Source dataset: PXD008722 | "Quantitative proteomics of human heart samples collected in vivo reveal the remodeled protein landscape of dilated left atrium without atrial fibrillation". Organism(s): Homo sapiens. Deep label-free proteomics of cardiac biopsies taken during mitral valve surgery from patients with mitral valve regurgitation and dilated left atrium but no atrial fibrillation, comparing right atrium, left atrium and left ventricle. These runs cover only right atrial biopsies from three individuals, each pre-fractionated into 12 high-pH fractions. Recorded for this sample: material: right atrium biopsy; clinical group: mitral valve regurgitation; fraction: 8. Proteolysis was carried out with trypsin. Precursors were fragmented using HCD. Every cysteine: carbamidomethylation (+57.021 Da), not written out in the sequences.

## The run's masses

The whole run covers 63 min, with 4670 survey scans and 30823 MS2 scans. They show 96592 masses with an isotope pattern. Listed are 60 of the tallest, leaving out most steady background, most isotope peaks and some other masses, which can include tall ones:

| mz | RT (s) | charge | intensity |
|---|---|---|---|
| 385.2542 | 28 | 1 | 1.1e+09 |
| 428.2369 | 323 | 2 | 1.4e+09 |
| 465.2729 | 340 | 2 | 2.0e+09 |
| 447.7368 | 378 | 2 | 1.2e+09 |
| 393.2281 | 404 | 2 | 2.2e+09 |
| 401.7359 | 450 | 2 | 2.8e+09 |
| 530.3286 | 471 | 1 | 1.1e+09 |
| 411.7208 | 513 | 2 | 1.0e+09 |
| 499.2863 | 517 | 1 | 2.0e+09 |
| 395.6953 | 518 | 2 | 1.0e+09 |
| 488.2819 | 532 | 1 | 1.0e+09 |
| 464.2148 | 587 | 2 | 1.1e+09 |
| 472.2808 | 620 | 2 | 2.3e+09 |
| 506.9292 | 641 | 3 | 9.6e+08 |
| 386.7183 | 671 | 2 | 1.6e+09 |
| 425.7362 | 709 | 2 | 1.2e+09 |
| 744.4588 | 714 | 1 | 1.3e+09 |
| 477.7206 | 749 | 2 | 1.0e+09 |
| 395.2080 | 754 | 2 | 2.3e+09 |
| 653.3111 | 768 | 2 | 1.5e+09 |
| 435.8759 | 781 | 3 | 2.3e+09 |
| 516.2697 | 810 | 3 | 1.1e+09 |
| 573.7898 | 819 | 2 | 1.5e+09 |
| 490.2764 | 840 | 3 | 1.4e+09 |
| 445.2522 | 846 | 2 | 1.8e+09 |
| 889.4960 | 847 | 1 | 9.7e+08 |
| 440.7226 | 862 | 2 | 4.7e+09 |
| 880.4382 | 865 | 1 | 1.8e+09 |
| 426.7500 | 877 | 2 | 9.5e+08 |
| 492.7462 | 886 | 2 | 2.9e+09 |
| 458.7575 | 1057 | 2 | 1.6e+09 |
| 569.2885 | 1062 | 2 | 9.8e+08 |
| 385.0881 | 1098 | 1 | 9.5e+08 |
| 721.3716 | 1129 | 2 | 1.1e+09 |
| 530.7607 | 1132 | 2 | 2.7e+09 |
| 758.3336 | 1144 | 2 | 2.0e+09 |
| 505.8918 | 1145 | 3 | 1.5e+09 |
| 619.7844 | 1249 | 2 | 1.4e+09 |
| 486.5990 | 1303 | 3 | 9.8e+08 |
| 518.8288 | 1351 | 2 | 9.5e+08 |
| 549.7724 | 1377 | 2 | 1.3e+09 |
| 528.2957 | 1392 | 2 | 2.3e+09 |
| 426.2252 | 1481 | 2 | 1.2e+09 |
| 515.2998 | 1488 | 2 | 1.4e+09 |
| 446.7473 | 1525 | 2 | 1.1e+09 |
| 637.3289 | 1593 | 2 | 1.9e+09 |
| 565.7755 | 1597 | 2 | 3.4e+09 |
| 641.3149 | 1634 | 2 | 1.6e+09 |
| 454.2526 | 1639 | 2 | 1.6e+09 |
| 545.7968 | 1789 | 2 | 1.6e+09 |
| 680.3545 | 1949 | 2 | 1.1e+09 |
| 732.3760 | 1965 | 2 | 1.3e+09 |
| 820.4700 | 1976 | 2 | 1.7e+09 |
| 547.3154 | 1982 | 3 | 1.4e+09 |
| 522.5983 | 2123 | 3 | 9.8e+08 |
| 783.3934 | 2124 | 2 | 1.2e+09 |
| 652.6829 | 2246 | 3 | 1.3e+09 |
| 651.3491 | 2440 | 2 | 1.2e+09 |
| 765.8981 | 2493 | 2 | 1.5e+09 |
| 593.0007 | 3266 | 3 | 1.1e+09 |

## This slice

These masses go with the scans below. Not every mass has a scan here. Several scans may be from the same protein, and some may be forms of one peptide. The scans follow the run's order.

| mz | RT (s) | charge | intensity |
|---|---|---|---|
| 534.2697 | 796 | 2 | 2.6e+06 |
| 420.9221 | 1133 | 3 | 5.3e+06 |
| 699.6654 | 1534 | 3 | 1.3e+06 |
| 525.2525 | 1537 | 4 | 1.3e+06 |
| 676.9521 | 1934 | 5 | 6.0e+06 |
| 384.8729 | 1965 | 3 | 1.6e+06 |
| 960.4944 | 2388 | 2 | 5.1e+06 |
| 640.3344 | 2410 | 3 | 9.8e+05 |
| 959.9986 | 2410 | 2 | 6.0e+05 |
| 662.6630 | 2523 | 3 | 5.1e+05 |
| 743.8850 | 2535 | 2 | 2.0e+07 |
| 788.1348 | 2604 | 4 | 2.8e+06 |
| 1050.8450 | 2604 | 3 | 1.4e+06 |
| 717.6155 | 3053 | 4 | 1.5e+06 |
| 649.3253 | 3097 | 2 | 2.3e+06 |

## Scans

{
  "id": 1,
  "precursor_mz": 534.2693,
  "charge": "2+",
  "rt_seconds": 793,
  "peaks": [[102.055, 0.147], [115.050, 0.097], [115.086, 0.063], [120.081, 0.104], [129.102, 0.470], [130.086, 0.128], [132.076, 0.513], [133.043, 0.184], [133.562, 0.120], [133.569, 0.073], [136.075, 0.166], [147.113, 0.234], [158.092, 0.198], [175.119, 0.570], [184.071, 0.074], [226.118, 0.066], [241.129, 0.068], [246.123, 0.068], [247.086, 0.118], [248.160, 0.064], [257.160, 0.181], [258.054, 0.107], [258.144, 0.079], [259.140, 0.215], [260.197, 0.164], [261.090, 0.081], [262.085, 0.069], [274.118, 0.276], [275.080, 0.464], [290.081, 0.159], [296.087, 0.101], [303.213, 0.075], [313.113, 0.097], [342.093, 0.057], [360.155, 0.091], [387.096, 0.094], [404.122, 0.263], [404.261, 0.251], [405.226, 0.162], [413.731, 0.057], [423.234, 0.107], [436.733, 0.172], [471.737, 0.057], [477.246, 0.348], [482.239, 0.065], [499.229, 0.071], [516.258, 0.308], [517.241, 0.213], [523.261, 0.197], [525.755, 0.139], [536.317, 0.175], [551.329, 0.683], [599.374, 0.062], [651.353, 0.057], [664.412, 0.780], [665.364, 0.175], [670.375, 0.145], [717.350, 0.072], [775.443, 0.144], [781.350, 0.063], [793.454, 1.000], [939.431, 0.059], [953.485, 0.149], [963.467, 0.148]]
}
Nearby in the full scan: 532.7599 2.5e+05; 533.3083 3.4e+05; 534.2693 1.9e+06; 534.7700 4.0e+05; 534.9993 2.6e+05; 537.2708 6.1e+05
Best candidate: NCELFTRK
How sure: confident
Other candidates: none
Protein: Coagulation factor X (F10, P00742)
Assignments: 793.454 (y6), 664.412 (y5), 551.329 (y4), 129.102 (y1-H2O), 275.080 (b2), 477.246 (y7++), 404.122 (b3), 404.261 (y3), 147.113 (y1), 133.043 (imm C(cam)), 405.226 (int(FTR)), 290.081 (int(CE)), 953.485 (y7), 102.055 (imm E), 775.443 (y6-H2O), 525.755 (p-NH3++), 130.086 (y1-NH3), 247.086 (a2), 258.054 (b2-NH3), 120.081 (imm F), 387.096 (b3-NH3), 303.213 (y2), 262.085 (int(CE-CO))

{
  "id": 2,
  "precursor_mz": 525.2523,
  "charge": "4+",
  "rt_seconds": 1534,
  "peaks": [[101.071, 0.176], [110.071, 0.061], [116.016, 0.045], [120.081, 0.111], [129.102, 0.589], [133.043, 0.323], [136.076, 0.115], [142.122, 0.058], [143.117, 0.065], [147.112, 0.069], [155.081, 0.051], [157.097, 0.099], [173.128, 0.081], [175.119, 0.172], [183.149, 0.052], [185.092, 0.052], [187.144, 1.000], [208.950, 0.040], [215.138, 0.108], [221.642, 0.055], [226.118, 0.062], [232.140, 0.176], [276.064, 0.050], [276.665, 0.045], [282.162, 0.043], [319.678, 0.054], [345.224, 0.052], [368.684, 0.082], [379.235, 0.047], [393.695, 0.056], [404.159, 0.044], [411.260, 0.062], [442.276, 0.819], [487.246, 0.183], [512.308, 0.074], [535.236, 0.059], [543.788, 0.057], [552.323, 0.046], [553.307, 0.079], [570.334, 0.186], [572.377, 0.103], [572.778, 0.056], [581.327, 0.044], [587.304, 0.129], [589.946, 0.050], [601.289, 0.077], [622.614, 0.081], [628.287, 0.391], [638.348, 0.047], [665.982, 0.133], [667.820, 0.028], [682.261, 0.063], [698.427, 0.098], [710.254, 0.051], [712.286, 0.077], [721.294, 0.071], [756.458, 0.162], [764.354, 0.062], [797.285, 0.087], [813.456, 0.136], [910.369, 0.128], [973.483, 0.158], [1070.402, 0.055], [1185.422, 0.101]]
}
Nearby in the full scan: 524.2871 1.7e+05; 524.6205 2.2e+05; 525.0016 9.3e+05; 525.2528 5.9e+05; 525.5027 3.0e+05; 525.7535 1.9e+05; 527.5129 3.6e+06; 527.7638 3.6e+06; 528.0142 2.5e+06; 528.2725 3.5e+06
Best candidate: TIDRDYCSLCDKQPIGR at M+1
How sure: confident
Other candidates: none
Protein: G protein-coupled receptor kinase 5 (GRK5, P34947)
Assignments: 187.144 (a2), 442.276 (y4), 628.287 (y15+++), 133.043 (imm C(cam)), 570.334 (y5), 487.246 (y8++), 232.140 (y2), 101.071 (imm Q), 175.119 (y1), 973.483 (y8), 813.456 (y7), 665.982 (y16+++), 587.304 (y10++), 136.076 (imm Y), 215.138 (b2), 698.427 (y6), 622.614 (b15+++), 553.307 (y5-NH3), 601.289 (b5), 764.354 (b6), 226.118 (int(QP)), 543.788 (y9++), 221.642 (y4++), 345.224 (y3), 276.064 (int(CD)), 589.946 (y14+++), 404.159 (int(CDK))

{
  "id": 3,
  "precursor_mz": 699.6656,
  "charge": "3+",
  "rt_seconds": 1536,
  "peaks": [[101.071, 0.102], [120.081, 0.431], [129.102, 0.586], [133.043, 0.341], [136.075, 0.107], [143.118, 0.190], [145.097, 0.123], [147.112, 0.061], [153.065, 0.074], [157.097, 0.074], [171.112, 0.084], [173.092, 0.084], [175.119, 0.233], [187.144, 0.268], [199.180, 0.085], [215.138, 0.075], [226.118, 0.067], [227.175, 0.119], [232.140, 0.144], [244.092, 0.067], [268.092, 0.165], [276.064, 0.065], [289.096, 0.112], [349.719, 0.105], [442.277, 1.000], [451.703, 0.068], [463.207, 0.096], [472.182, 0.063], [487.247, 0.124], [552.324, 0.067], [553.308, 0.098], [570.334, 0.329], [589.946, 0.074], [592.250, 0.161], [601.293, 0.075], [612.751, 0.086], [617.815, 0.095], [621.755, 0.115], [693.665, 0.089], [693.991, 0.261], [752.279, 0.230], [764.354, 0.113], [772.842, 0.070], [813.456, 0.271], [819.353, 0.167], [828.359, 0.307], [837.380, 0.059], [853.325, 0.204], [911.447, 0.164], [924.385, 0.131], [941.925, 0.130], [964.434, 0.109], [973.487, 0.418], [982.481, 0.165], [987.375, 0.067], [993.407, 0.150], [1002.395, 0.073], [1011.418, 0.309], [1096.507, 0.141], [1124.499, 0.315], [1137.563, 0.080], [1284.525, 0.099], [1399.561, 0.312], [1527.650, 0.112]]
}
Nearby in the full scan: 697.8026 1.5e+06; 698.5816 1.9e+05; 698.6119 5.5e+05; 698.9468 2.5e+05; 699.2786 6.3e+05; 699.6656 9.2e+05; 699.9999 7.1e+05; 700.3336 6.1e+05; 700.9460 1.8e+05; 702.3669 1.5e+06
Best candidate: TIDRDYCSLCDKQPIGR
How sure: confident
Other candidates: none
Protein: G protein-coupled receptor kinase 5 (GRK5, P34947)
Assignments: 442.277 (y4), 973.487 (y8), 133.043 (imm C(cam)), 570.334 (y5), 1124.499 (b9), 1399.561 (b11), 1011.418 (b8), 828.359 (b13++), 813.456 (y7), 187.144 (a2), 693.991 (p-NH3+++), 175.119 (y1), 143.118 (int(IG-CO)), 819.353 (b13-H2O++), 993.407 (b8-H2O), 232.140 (y2), 1096.507 (a9), 924.385 (b7), 941.925 (y15++), 487.247 (y8++), 764.354 (b6), 1527.650 (b12), 136.075 (imm Y), 349.719 (y6++), 101.071 (imm Q), 1284.525 (b10), 553.308 (y5-NH3), 693.665 (p-H2O+++), 171.112 (int(IG)), 601.293 (b5), 215.138 (b2), 589.946 (y14+++), 226.118 (int(QP)), 276.064 (int(CD))

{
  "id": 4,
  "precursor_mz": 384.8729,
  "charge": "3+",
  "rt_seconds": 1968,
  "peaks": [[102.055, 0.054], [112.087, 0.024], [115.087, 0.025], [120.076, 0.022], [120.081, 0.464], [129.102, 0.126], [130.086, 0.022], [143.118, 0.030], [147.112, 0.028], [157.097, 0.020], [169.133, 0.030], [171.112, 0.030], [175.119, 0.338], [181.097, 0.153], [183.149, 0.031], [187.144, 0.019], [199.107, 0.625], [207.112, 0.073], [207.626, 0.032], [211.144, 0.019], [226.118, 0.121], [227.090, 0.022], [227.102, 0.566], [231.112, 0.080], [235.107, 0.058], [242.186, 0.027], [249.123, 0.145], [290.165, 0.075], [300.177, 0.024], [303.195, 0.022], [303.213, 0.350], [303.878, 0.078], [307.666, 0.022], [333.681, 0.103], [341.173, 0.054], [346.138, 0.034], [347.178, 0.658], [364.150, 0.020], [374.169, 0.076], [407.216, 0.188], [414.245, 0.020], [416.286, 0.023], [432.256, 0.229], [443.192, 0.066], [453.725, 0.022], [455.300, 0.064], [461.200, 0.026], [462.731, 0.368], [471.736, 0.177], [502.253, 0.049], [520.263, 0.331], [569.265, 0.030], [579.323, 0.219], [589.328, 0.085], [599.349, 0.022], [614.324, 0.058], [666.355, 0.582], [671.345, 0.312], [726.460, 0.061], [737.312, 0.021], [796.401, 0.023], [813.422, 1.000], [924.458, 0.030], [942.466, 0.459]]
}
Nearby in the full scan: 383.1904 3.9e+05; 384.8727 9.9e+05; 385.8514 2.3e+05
Best candidate: LPEFSFEKR
How sure: confident
Other candidates: none
Protein: Endoplasmic reticulum junction formation protein lunapark (LNPK, Q9C0E8)
Assignments: 813.422 (y6), 347.178 (y8+++), 199.107 (int(PE-CO)), 666.355 (y5), 227.102 (int(PE)), 120.081 (imm F), 942.466 (y7), 462.731 (y7-H2O++), 303.213 (y2), 175.119 (y1), 520.263 (y8++), 432.256 (y3), 579.323 (y4), 407.216 (y6++), 471.736 (y7++), 333.681 (y5++), 374.169 (int(PEF)), 290.165 (y4++), 207.112 (int(FS-CO)), 235.107 (int(FS)), 102.055 (imm E), 346.138 (int(EFS-H2O)), 207.626 (y3-H2O++), 183.149 (a2), 924.458 (y7-H2O), 461.200 (int(PEFS)), 112.087 (imm R-NH3), 796.401 (y6-NH3), 737.312 (int(PEFSFE)), 414.245 (y3-H2O), 364.150 (int(EFS)), 211.144 (b2)

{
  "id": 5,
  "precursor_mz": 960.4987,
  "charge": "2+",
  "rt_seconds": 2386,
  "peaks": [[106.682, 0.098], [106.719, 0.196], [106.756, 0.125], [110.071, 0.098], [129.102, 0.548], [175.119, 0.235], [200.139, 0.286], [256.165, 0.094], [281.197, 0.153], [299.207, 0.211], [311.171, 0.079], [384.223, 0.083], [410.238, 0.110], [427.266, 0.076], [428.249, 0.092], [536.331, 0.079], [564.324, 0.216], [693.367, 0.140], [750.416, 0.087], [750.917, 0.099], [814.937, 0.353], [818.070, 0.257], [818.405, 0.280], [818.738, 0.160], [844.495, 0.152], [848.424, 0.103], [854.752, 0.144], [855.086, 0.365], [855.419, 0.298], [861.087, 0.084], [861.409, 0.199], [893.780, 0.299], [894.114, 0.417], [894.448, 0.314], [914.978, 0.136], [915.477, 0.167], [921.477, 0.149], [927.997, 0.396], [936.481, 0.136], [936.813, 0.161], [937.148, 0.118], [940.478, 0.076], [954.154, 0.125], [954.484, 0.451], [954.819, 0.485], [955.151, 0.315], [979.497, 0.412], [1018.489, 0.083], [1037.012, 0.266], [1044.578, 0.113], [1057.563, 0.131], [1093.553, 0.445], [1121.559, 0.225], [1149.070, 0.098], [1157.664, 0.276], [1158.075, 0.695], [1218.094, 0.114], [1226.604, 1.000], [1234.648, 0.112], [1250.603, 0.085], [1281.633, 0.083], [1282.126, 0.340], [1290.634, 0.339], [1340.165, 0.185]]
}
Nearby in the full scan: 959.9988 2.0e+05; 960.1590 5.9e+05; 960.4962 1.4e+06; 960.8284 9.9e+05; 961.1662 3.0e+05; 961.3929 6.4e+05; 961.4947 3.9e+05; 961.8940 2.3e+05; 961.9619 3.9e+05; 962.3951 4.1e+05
Best candidate: KLADEQLSSVIQDM[Oxidation]AVR at M+1
How sure: leaning
Other candidates: none
Protein: sn-1-specific diacylglycerol lipase ABHD11 (ABHD11, Q8NFV4), if the peptide is right
Assignments: 954.484 (b9-H2O), 927.997 (p-CH4SO++), 175.119 (y1), 1121.559 (y10), 1057.563 (y10-CH4SO), 1234.648 (y11), 410.238 (b4-H2O), 848.424 (y7), 428.249 (b4)

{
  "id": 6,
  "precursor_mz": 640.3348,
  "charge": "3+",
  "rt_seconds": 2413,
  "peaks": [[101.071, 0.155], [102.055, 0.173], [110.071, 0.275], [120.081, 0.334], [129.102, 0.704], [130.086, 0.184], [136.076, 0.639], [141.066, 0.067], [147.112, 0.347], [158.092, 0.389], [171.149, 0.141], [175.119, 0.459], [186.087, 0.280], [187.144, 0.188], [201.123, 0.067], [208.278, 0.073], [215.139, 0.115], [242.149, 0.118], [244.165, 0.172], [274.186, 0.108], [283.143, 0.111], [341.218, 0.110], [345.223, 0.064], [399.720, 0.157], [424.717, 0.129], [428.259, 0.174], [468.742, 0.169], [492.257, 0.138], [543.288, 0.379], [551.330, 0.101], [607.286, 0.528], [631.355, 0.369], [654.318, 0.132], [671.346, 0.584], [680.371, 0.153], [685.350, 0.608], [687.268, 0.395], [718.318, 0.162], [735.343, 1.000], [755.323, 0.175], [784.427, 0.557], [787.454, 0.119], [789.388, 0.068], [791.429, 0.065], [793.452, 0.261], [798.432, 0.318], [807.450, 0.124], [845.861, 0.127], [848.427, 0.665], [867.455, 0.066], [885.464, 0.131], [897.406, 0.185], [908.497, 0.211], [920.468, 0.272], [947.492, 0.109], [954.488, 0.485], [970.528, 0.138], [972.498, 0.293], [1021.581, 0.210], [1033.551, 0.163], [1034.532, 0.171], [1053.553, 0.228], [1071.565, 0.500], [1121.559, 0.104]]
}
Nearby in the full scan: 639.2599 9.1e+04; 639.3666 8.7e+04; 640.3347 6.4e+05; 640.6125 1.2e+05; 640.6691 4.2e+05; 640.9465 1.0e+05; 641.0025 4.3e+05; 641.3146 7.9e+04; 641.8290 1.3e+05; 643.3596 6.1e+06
Best candidate: KLADEQLSSVIQDM[Oxidation]AVR
How sure: confident
Other candidates: none
Protein: sn-1-specific diacylglycerol lipase ABHD11 (ABHD11, Q8NFV4)
Assignments: 735.343 (y6), 848.427 (y7), 685.350 (b6), 671.346 (y6-CH4SO), 784.427 (y7-CH4SO), 607.286 (y5), 1071.565 (b10), 954.488 (b9-H2O), 175.119 (y1), 158.092 (y1-NH3), 543.288 (y5-CH4SO), 798.432 (b7), 972.498 (b9), 1053.553 (b10-H2O), 428.259 (y4-CH4SO), 102.055 (imm E), 1034.532 (y9), 718.318 (y6-NH3), 399.720 (b7++), 101.071 (imm Q), 970.528 (y9-CH4SO), 492.257 (y4), 885.464 (b8), 424.717 (y7++), 242.149 (int(QL)), 341.218 (int(VIQ)), 947.492 (y8), 274.186 (y2), 1121.559 (y10), 201.123 (int(LS)), 867.455 (b8-H2O), 345.223 (y3)

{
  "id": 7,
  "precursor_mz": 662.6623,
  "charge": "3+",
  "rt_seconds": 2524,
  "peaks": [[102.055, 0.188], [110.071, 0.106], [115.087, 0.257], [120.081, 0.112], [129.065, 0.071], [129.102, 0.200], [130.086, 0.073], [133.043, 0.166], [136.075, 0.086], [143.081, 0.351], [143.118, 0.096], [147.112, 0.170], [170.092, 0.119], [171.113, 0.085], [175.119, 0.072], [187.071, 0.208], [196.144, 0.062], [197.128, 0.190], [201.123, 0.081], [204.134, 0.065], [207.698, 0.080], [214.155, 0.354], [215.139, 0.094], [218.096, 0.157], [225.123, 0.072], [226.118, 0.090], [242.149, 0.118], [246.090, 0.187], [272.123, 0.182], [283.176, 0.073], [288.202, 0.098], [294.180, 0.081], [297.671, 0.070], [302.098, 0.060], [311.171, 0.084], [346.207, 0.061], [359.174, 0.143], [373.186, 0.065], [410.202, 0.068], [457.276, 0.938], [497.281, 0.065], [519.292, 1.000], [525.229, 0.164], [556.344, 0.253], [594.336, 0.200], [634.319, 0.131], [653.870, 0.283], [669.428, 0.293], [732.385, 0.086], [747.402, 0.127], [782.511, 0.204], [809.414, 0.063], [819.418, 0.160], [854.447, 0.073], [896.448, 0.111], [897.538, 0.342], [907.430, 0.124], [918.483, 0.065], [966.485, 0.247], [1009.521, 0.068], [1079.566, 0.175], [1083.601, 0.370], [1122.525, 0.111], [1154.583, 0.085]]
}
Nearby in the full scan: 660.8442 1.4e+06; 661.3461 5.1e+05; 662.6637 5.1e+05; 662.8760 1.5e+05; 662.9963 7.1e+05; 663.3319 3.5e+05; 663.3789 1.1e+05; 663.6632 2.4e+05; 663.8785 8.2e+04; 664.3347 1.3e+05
Best candidate: AAQ[Deamidated]IGAHTLSGACLDPGAFK
How sure: fairly confident
Other candidates: none
Protein: Electron transfer flavoprotein-ubiquinone oxidoreductase, mitochondrial (ETFDH, Q16134)
Assignments: 519.292 (y5), 143.081 (b2), 115.087 (a2), 129.102 (y1-H2O), 272.123 (b3), 147.112 (y1), 133.043 (imm C(cam)), 634.319 (y6), 747.402 (y7), 907.430 (y8), 242.149 (int(IGA)), 120.081 (imm F), 1122.525 (y11), 110.071 (imm H), 226.118 (int(PGA)), 294.180 (y2), 130.086 (y1-NH3), 373.186 (int(PGAF))

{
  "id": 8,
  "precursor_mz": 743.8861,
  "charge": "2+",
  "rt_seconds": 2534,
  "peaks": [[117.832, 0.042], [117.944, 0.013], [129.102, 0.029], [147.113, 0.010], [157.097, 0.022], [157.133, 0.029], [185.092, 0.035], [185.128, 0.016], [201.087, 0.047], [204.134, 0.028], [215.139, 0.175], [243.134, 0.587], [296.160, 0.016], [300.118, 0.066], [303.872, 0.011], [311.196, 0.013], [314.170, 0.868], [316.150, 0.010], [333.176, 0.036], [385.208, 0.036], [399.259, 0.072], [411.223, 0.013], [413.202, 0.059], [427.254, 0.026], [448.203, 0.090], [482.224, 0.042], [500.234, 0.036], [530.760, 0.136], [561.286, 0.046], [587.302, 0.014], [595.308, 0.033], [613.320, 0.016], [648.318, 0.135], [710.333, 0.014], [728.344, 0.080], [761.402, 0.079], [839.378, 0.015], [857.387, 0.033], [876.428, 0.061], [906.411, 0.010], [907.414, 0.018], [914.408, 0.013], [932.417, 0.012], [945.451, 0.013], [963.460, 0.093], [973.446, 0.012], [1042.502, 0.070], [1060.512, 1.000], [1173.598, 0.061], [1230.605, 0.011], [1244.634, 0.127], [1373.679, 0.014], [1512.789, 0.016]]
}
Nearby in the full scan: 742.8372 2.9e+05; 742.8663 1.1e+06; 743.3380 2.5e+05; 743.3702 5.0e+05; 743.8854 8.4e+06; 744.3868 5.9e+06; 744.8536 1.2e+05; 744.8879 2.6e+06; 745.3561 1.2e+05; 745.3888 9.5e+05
Best candidate: IEALPSDISIDEGK
How sure: confident
Other candidates: none
Protein: Titin (TTN, Q8WZ42)
Assignments: 1060.512 (y10), 314.170 (b3), 243.134 (b2), 215.139 (a2), 530.760 (y10++), 648.318 (y6), 1244.634 (y12), 963.460 (y9), 448.203 (y4), 761.402 (y7), 399.259 (a4), 1042.502 (y10-H2O), 300.118 (int(PSD)), 1173.598 (y11), 876.428 (y8), 413.202 (int(LPSD)), 201.087 (int(EA)), 561.286 (y5), 333.176 (y3), 500.234 (int(PSDIS)), 185.092 (int(PS)), 129.102 (y1-H2O), 157.133 (int(AL-CO)), 204.134 (y2), 427.254 (b4), 157.097 (int(PS-CO)), 613.320 (int(PSDISI)), 185.128 (int(AL)), 296.160 (b3-H2O), 1373.679 (y13), 587.302 (y11++), 411.223 (int(EALP)), 945.451 (y9-H2O), 316.150 (y3-NH3), 147.113 (y1)

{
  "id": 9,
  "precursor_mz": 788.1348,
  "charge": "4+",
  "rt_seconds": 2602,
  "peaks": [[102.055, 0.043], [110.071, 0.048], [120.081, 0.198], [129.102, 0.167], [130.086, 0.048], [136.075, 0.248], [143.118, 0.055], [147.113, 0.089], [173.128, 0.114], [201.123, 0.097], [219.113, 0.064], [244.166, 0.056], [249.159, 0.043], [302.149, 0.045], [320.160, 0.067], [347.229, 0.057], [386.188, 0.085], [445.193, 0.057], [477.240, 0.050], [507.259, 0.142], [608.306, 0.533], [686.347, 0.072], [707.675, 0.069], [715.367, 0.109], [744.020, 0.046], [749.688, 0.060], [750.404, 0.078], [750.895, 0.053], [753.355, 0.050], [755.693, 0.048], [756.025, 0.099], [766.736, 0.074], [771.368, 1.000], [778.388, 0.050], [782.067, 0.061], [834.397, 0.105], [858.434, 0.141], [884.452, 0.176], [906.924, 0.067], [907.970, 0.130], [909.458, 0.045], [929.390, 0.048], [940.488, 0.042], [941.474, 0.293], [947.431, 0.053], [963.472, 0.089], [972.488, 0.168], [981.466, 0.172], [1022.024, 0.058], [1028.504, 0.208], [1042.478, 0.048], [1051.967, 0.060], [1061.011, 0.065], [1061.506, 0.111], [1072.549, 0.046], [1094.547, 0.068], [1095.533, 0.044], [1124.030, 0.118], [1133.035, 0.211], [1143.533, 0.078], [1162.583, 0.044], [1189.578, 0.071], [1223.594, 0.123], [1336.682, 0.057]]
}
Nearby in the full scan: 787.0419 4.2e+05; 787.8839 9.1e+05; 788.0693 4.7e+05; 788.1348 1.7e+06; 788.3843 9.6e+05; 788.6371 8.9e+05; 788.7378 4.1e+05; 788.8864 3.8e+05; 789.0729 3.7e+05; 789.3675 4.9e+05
Best candidate: LSEDKGGFFLEIHKTDTSDSGLYTCTVK at M+1
How sure: confident
Other candidates: none
Protein: Titin (TTN, Q8WZ42)
Assignments: 771.368 (y6), 608.306 (y5), 941.474 (y8), 136.075 (imm Y), 1133.035 (b21++), 1028.504 (y9), 120.081 (imm F), 884.452 (y7), 981.466 (b9), 129.102 (y1-H2O), 507.259 (y4), 1223.594 (b11), 1124.030 (b21-H2O++), 173.128 (a2), 1061.506 (b19++ iso1), 834.397 (b8), 756.025 (b21+++ iso1), 201.123 (b2), 147.113 (y1), 963.472 (y17++), 386.188 (y6++), 1143.533 (y10), 1189.578 (b22++), 707.675 (b19+++), 1094.547 (b10), 906.924 (y16++), 1061.011 (b19++), 445.193 (b4), 1336.682 (b12), 347.229 (y3), 753.355 (y6-H2O), 755.693 (b21+++), 130.086 (y1-NH3), 110.071 (imm H), 909.458 (b16++), 102.055 (imm E)

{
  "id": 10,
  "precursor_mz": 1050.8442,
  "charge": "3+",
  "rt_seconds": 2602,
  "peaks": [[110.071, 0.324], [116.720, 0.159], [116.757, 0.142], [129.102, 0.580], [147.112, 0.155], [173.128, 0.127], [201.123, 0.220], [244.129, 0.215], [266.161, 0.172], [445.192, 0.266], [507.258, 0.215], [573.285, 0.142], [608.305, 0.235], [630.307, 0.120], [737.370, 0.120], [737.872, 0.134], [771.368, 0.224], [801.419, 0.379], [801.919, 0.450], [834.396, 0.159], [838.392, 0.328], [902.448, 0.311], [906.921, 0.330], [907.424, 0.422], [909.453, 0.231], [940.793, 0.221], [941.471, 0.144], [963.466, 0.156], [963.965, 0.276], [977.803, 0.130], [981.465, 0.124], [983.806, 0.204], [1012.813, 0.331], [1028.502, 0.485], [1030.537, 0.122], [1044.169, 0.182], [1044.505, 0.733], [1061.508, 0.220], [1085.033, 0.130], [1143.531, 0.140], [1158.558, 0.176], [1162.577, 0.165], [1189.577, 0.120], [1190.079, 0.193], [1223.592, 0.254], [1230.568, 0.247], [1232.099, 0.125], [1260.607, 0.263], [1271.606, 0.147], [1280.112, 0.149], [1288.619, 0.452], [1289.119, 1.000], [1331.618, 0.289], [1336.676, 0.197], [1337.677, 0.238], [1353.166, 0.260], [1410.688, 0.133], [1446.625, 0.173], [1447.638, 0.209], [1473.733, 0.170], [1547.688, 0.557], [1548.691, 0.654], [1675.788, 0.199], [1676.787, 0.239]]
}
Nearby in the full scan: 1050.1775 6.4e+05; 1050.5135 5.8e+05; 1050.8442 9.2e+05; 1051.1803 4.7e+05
Best candidate: LSEDKGGFFLEIHKTDTSDSGLYTCTVK at M+2
How sure: confident
Other candidates: none
Protein: Titin (TTN, Q8WZ42)
Assignments: 1289.119 (y23++ iso1), 1044.505 (p-NH3+++), 1548.691 (y14 iso1), 129.102 (y1-H2O), 1547.688 (y14), 1028.502 (y9), 1288.619 (y23++), 801.919 (b14++ iso1), 907.424 (y16++ iso1), 801.419 (b14++), 906.921 (y16++), 838.392 (y15++), 110.071 (imm H), 1331.618 (y12), 963.965 (y17++ iso1), 445.192 (b4), 1223.592 (b11), 1230.568 (y11), 1676.787 (y15 iso1), 1337.677 (b12 iso1), 608.305 (y5), 909.453 (b16++), 771.368 (y6), 201.123 (b2), 507.258 (y4), 244.129 (int(DK)), 1447.638 (y13 iso1), 1675.788 (y15), 1336.676 (b12), 1190.079 (b22++ iso1), 1044.169 (p-H2O+++), 1446.625 (y13), 266.161 (int(HK)), 1473.733 (b13), 834.396 (b8), 963.466 (y17++), 147.112 (y1), 1280.112 (y23-NH3++), 941.471 (y8), 573.285 (b5), 1143.531 (y10), 737.872 (b13++ iso1), 173.128 (a2), 981.465 (b9), 630.307 (b6), 737.370 (b13++), 1189.577 (b22++)

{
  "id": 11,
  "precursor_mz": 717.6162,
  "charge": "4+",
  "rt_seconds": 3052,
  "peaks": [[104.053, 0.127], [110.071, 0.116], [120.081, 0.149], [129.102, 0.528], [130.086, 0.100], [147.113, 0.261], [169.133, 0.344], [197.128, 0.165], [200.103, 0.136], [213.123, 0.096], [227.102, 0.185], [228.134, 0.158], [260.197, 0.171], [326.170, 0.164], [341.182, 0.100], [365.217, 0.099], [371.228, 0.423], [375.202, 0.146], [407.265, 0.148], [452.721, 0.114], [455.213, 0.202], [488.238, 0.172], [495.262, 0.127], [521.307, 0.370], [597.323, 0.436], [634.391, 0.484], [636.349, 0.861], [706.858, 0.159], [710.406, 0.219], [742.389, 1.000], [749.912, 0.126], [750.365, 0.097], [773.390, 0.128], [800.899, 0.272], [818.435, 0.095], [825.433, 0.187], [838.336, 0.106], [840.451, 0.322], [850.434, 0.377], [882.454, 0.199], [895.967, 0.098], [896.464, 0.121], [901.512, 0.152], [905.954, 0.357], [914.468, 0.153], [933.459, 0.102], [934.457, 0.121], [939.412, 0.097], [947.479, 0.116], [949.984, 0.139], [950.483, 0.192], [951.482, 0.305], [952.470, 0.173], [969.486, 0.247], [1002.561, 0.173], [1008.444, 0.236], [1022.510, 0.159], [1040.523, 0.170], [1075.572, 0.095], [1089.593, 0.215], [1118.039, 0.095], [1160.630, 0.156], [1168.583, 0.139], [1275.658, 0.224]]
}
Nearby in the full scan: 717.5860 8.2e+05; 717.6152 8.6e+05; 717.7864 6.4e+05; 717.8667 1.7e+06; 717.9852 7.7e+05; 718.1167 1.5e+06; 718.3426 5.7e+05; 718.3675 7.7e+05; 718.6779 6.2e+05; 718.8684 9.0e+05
Best candidate: KIEPELDGSAQVTSHDASTN[Ammonia-loss]GLINFIK
How sure: leaning
Other candidates: none
Protein: Glucose-6-phosphate isomerase (GPI, P06744), if the peptide is right
Assignments: 129.102 (y1-H2O), 634.391 (y5), 597.323 (b5), 371.228 (b3), 850.434 (y16++), 521.307 (y4), 905.954 (y17-NH3++), 951.482 (b9-H2O), 800.899 (y15++), 147.113 (y1), 969.486 (b9), 1275.658 (y12), 710.406 (b6), 1089.593 (y10), 455.213 (int(PELD)), 882.454 (b8), 950.483 (y18++ iso1), 825.433 (b7), 227.102 (int(EP)), 1002.561 (y9), 260.197 (y2), 1040.523 (b10), 706.858 (y13++), 1022.510 (b10-H2O), 228.134 (int(QV)), 1160.630 (y11), 914.468 (y17++), 901.512 (y8), 120.081 (imm F), 407.265 (y3), 375.202 (int(INF)), 949.984 (y18++), 1168.583 (b11), 200.103 (int(AQ)), 110.071 (imm H), 130.086 (y1-NH3)

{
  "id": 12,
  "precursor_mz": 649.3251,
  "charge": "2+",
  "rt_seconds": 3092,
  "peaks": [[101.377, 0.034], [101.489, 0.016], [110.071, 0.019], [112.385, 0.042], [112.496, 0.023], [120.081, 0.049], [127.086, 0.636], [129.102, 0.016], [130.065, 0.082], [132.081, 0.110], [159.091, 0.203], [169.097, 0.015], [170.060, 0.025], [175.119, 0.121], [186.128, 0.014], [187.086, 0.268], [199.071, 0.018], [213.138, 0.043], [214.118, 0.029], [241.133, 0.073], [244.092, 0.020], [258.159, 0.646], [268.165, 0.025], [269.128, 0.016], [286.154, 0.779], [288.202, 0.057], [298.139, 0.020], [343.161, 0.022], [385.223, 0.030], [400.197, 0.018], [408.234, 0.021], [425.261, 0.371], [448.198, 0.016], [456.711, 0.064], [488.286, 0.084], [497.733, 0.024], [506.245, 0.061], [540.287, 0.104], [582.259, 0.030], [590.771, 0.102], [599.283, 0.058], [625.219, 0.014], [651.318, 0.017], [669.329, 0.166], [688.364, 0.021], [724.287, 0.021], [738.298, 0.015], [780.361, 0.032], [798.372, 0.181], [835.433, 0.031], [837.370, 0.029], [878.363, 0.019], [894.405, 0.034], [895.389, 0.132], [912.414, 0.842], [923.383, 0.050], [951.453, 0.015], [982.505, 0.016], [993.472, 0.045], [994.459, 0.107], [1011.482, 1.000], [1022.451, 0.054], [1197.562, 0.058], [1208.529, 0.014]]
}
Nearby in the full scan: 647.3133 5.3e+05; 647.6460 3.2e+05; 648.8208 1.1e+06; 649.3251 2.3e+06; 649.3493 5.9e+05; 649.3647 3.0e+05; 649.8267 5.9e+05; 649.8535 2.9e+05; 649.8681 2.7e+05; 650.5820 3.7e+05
Best candidate: ESVFFAEPPFK
How sure: tentative
Other candidates: none
Protein: Ankycorbin (RAI14, Q9P0K7), if the peptide is right
Assignments: 488.286 (y4), 120.081 (imm F), 835.433 (y7), 688.364 (y6), 298.139 (b3-H2O), 199.071 (b2-H2O), 982.505 (y8), 129.102 (y1-H2O)

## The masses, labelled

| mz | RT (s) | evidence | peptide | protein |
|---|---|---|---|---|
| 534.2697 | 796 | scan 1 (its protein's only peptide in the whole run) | NCELFTRK | F10 (rests on one peptide) |
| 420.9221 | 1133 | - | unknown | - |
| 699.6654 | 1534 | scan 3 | TIDRDYCSLCDKQPIGR | GRK5 |
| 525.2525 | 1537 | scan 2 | TIDRDYCSLCDKQPIGR at M+1 | GRK5 |
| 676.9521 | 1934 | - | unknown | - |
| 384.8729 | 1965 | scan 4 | LPEFSFEKR | LNPK |
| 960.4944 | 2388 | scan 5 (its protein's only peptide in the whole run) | KLADEQLSSVIQDM[Oxidation]AVR at M+1 (uncertain) | ABHD11, if the peptide is right (rests on one peptide) |
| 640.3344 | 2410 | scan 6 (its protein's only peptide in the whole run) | KLADEQLSSVIQDM[Oxidation]AVR | ABHD11 (rests on one peptide) |
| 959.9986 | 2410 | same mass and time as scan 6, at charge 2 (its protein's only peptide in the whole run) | KLADEQLSSVIQDM[Oxidation]AVR | ABHD11 (rests on one peptide) |
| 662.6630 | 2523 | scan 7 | AAQ[Deamidated]IGAHTLSGACLDPGAFK | ETFDH |
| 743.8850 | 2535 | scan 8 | IEALPSDISIDEGK | TTN |
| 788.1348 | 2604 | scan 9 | LSEDKGGFFLEIHKTDTSDSGLYTCTVK at M+1 | TTN |
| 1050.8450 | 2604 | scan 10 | LSEDKGGFFLEIHKTDTSDSGLYTCTVK at M+2 | TTN |
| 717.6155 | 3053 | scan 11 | KIEPELDGSAQVTSHDASTN[Ammonia-loss]GLINFIK (uncertain) | GPI, if the peptide is right |
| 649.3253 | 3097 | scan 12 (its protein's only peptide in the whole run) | ESVFFAEPPFK (only a guess) | RAI14, if the peptide is right (rests on one peptide) |

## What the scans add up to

- Scans 8, 9 and 10: 2 peptides of Titin (TTN, Q8WZ42). These scans cover residues 33827-33854 and 34258-34271 of its 34350 residues.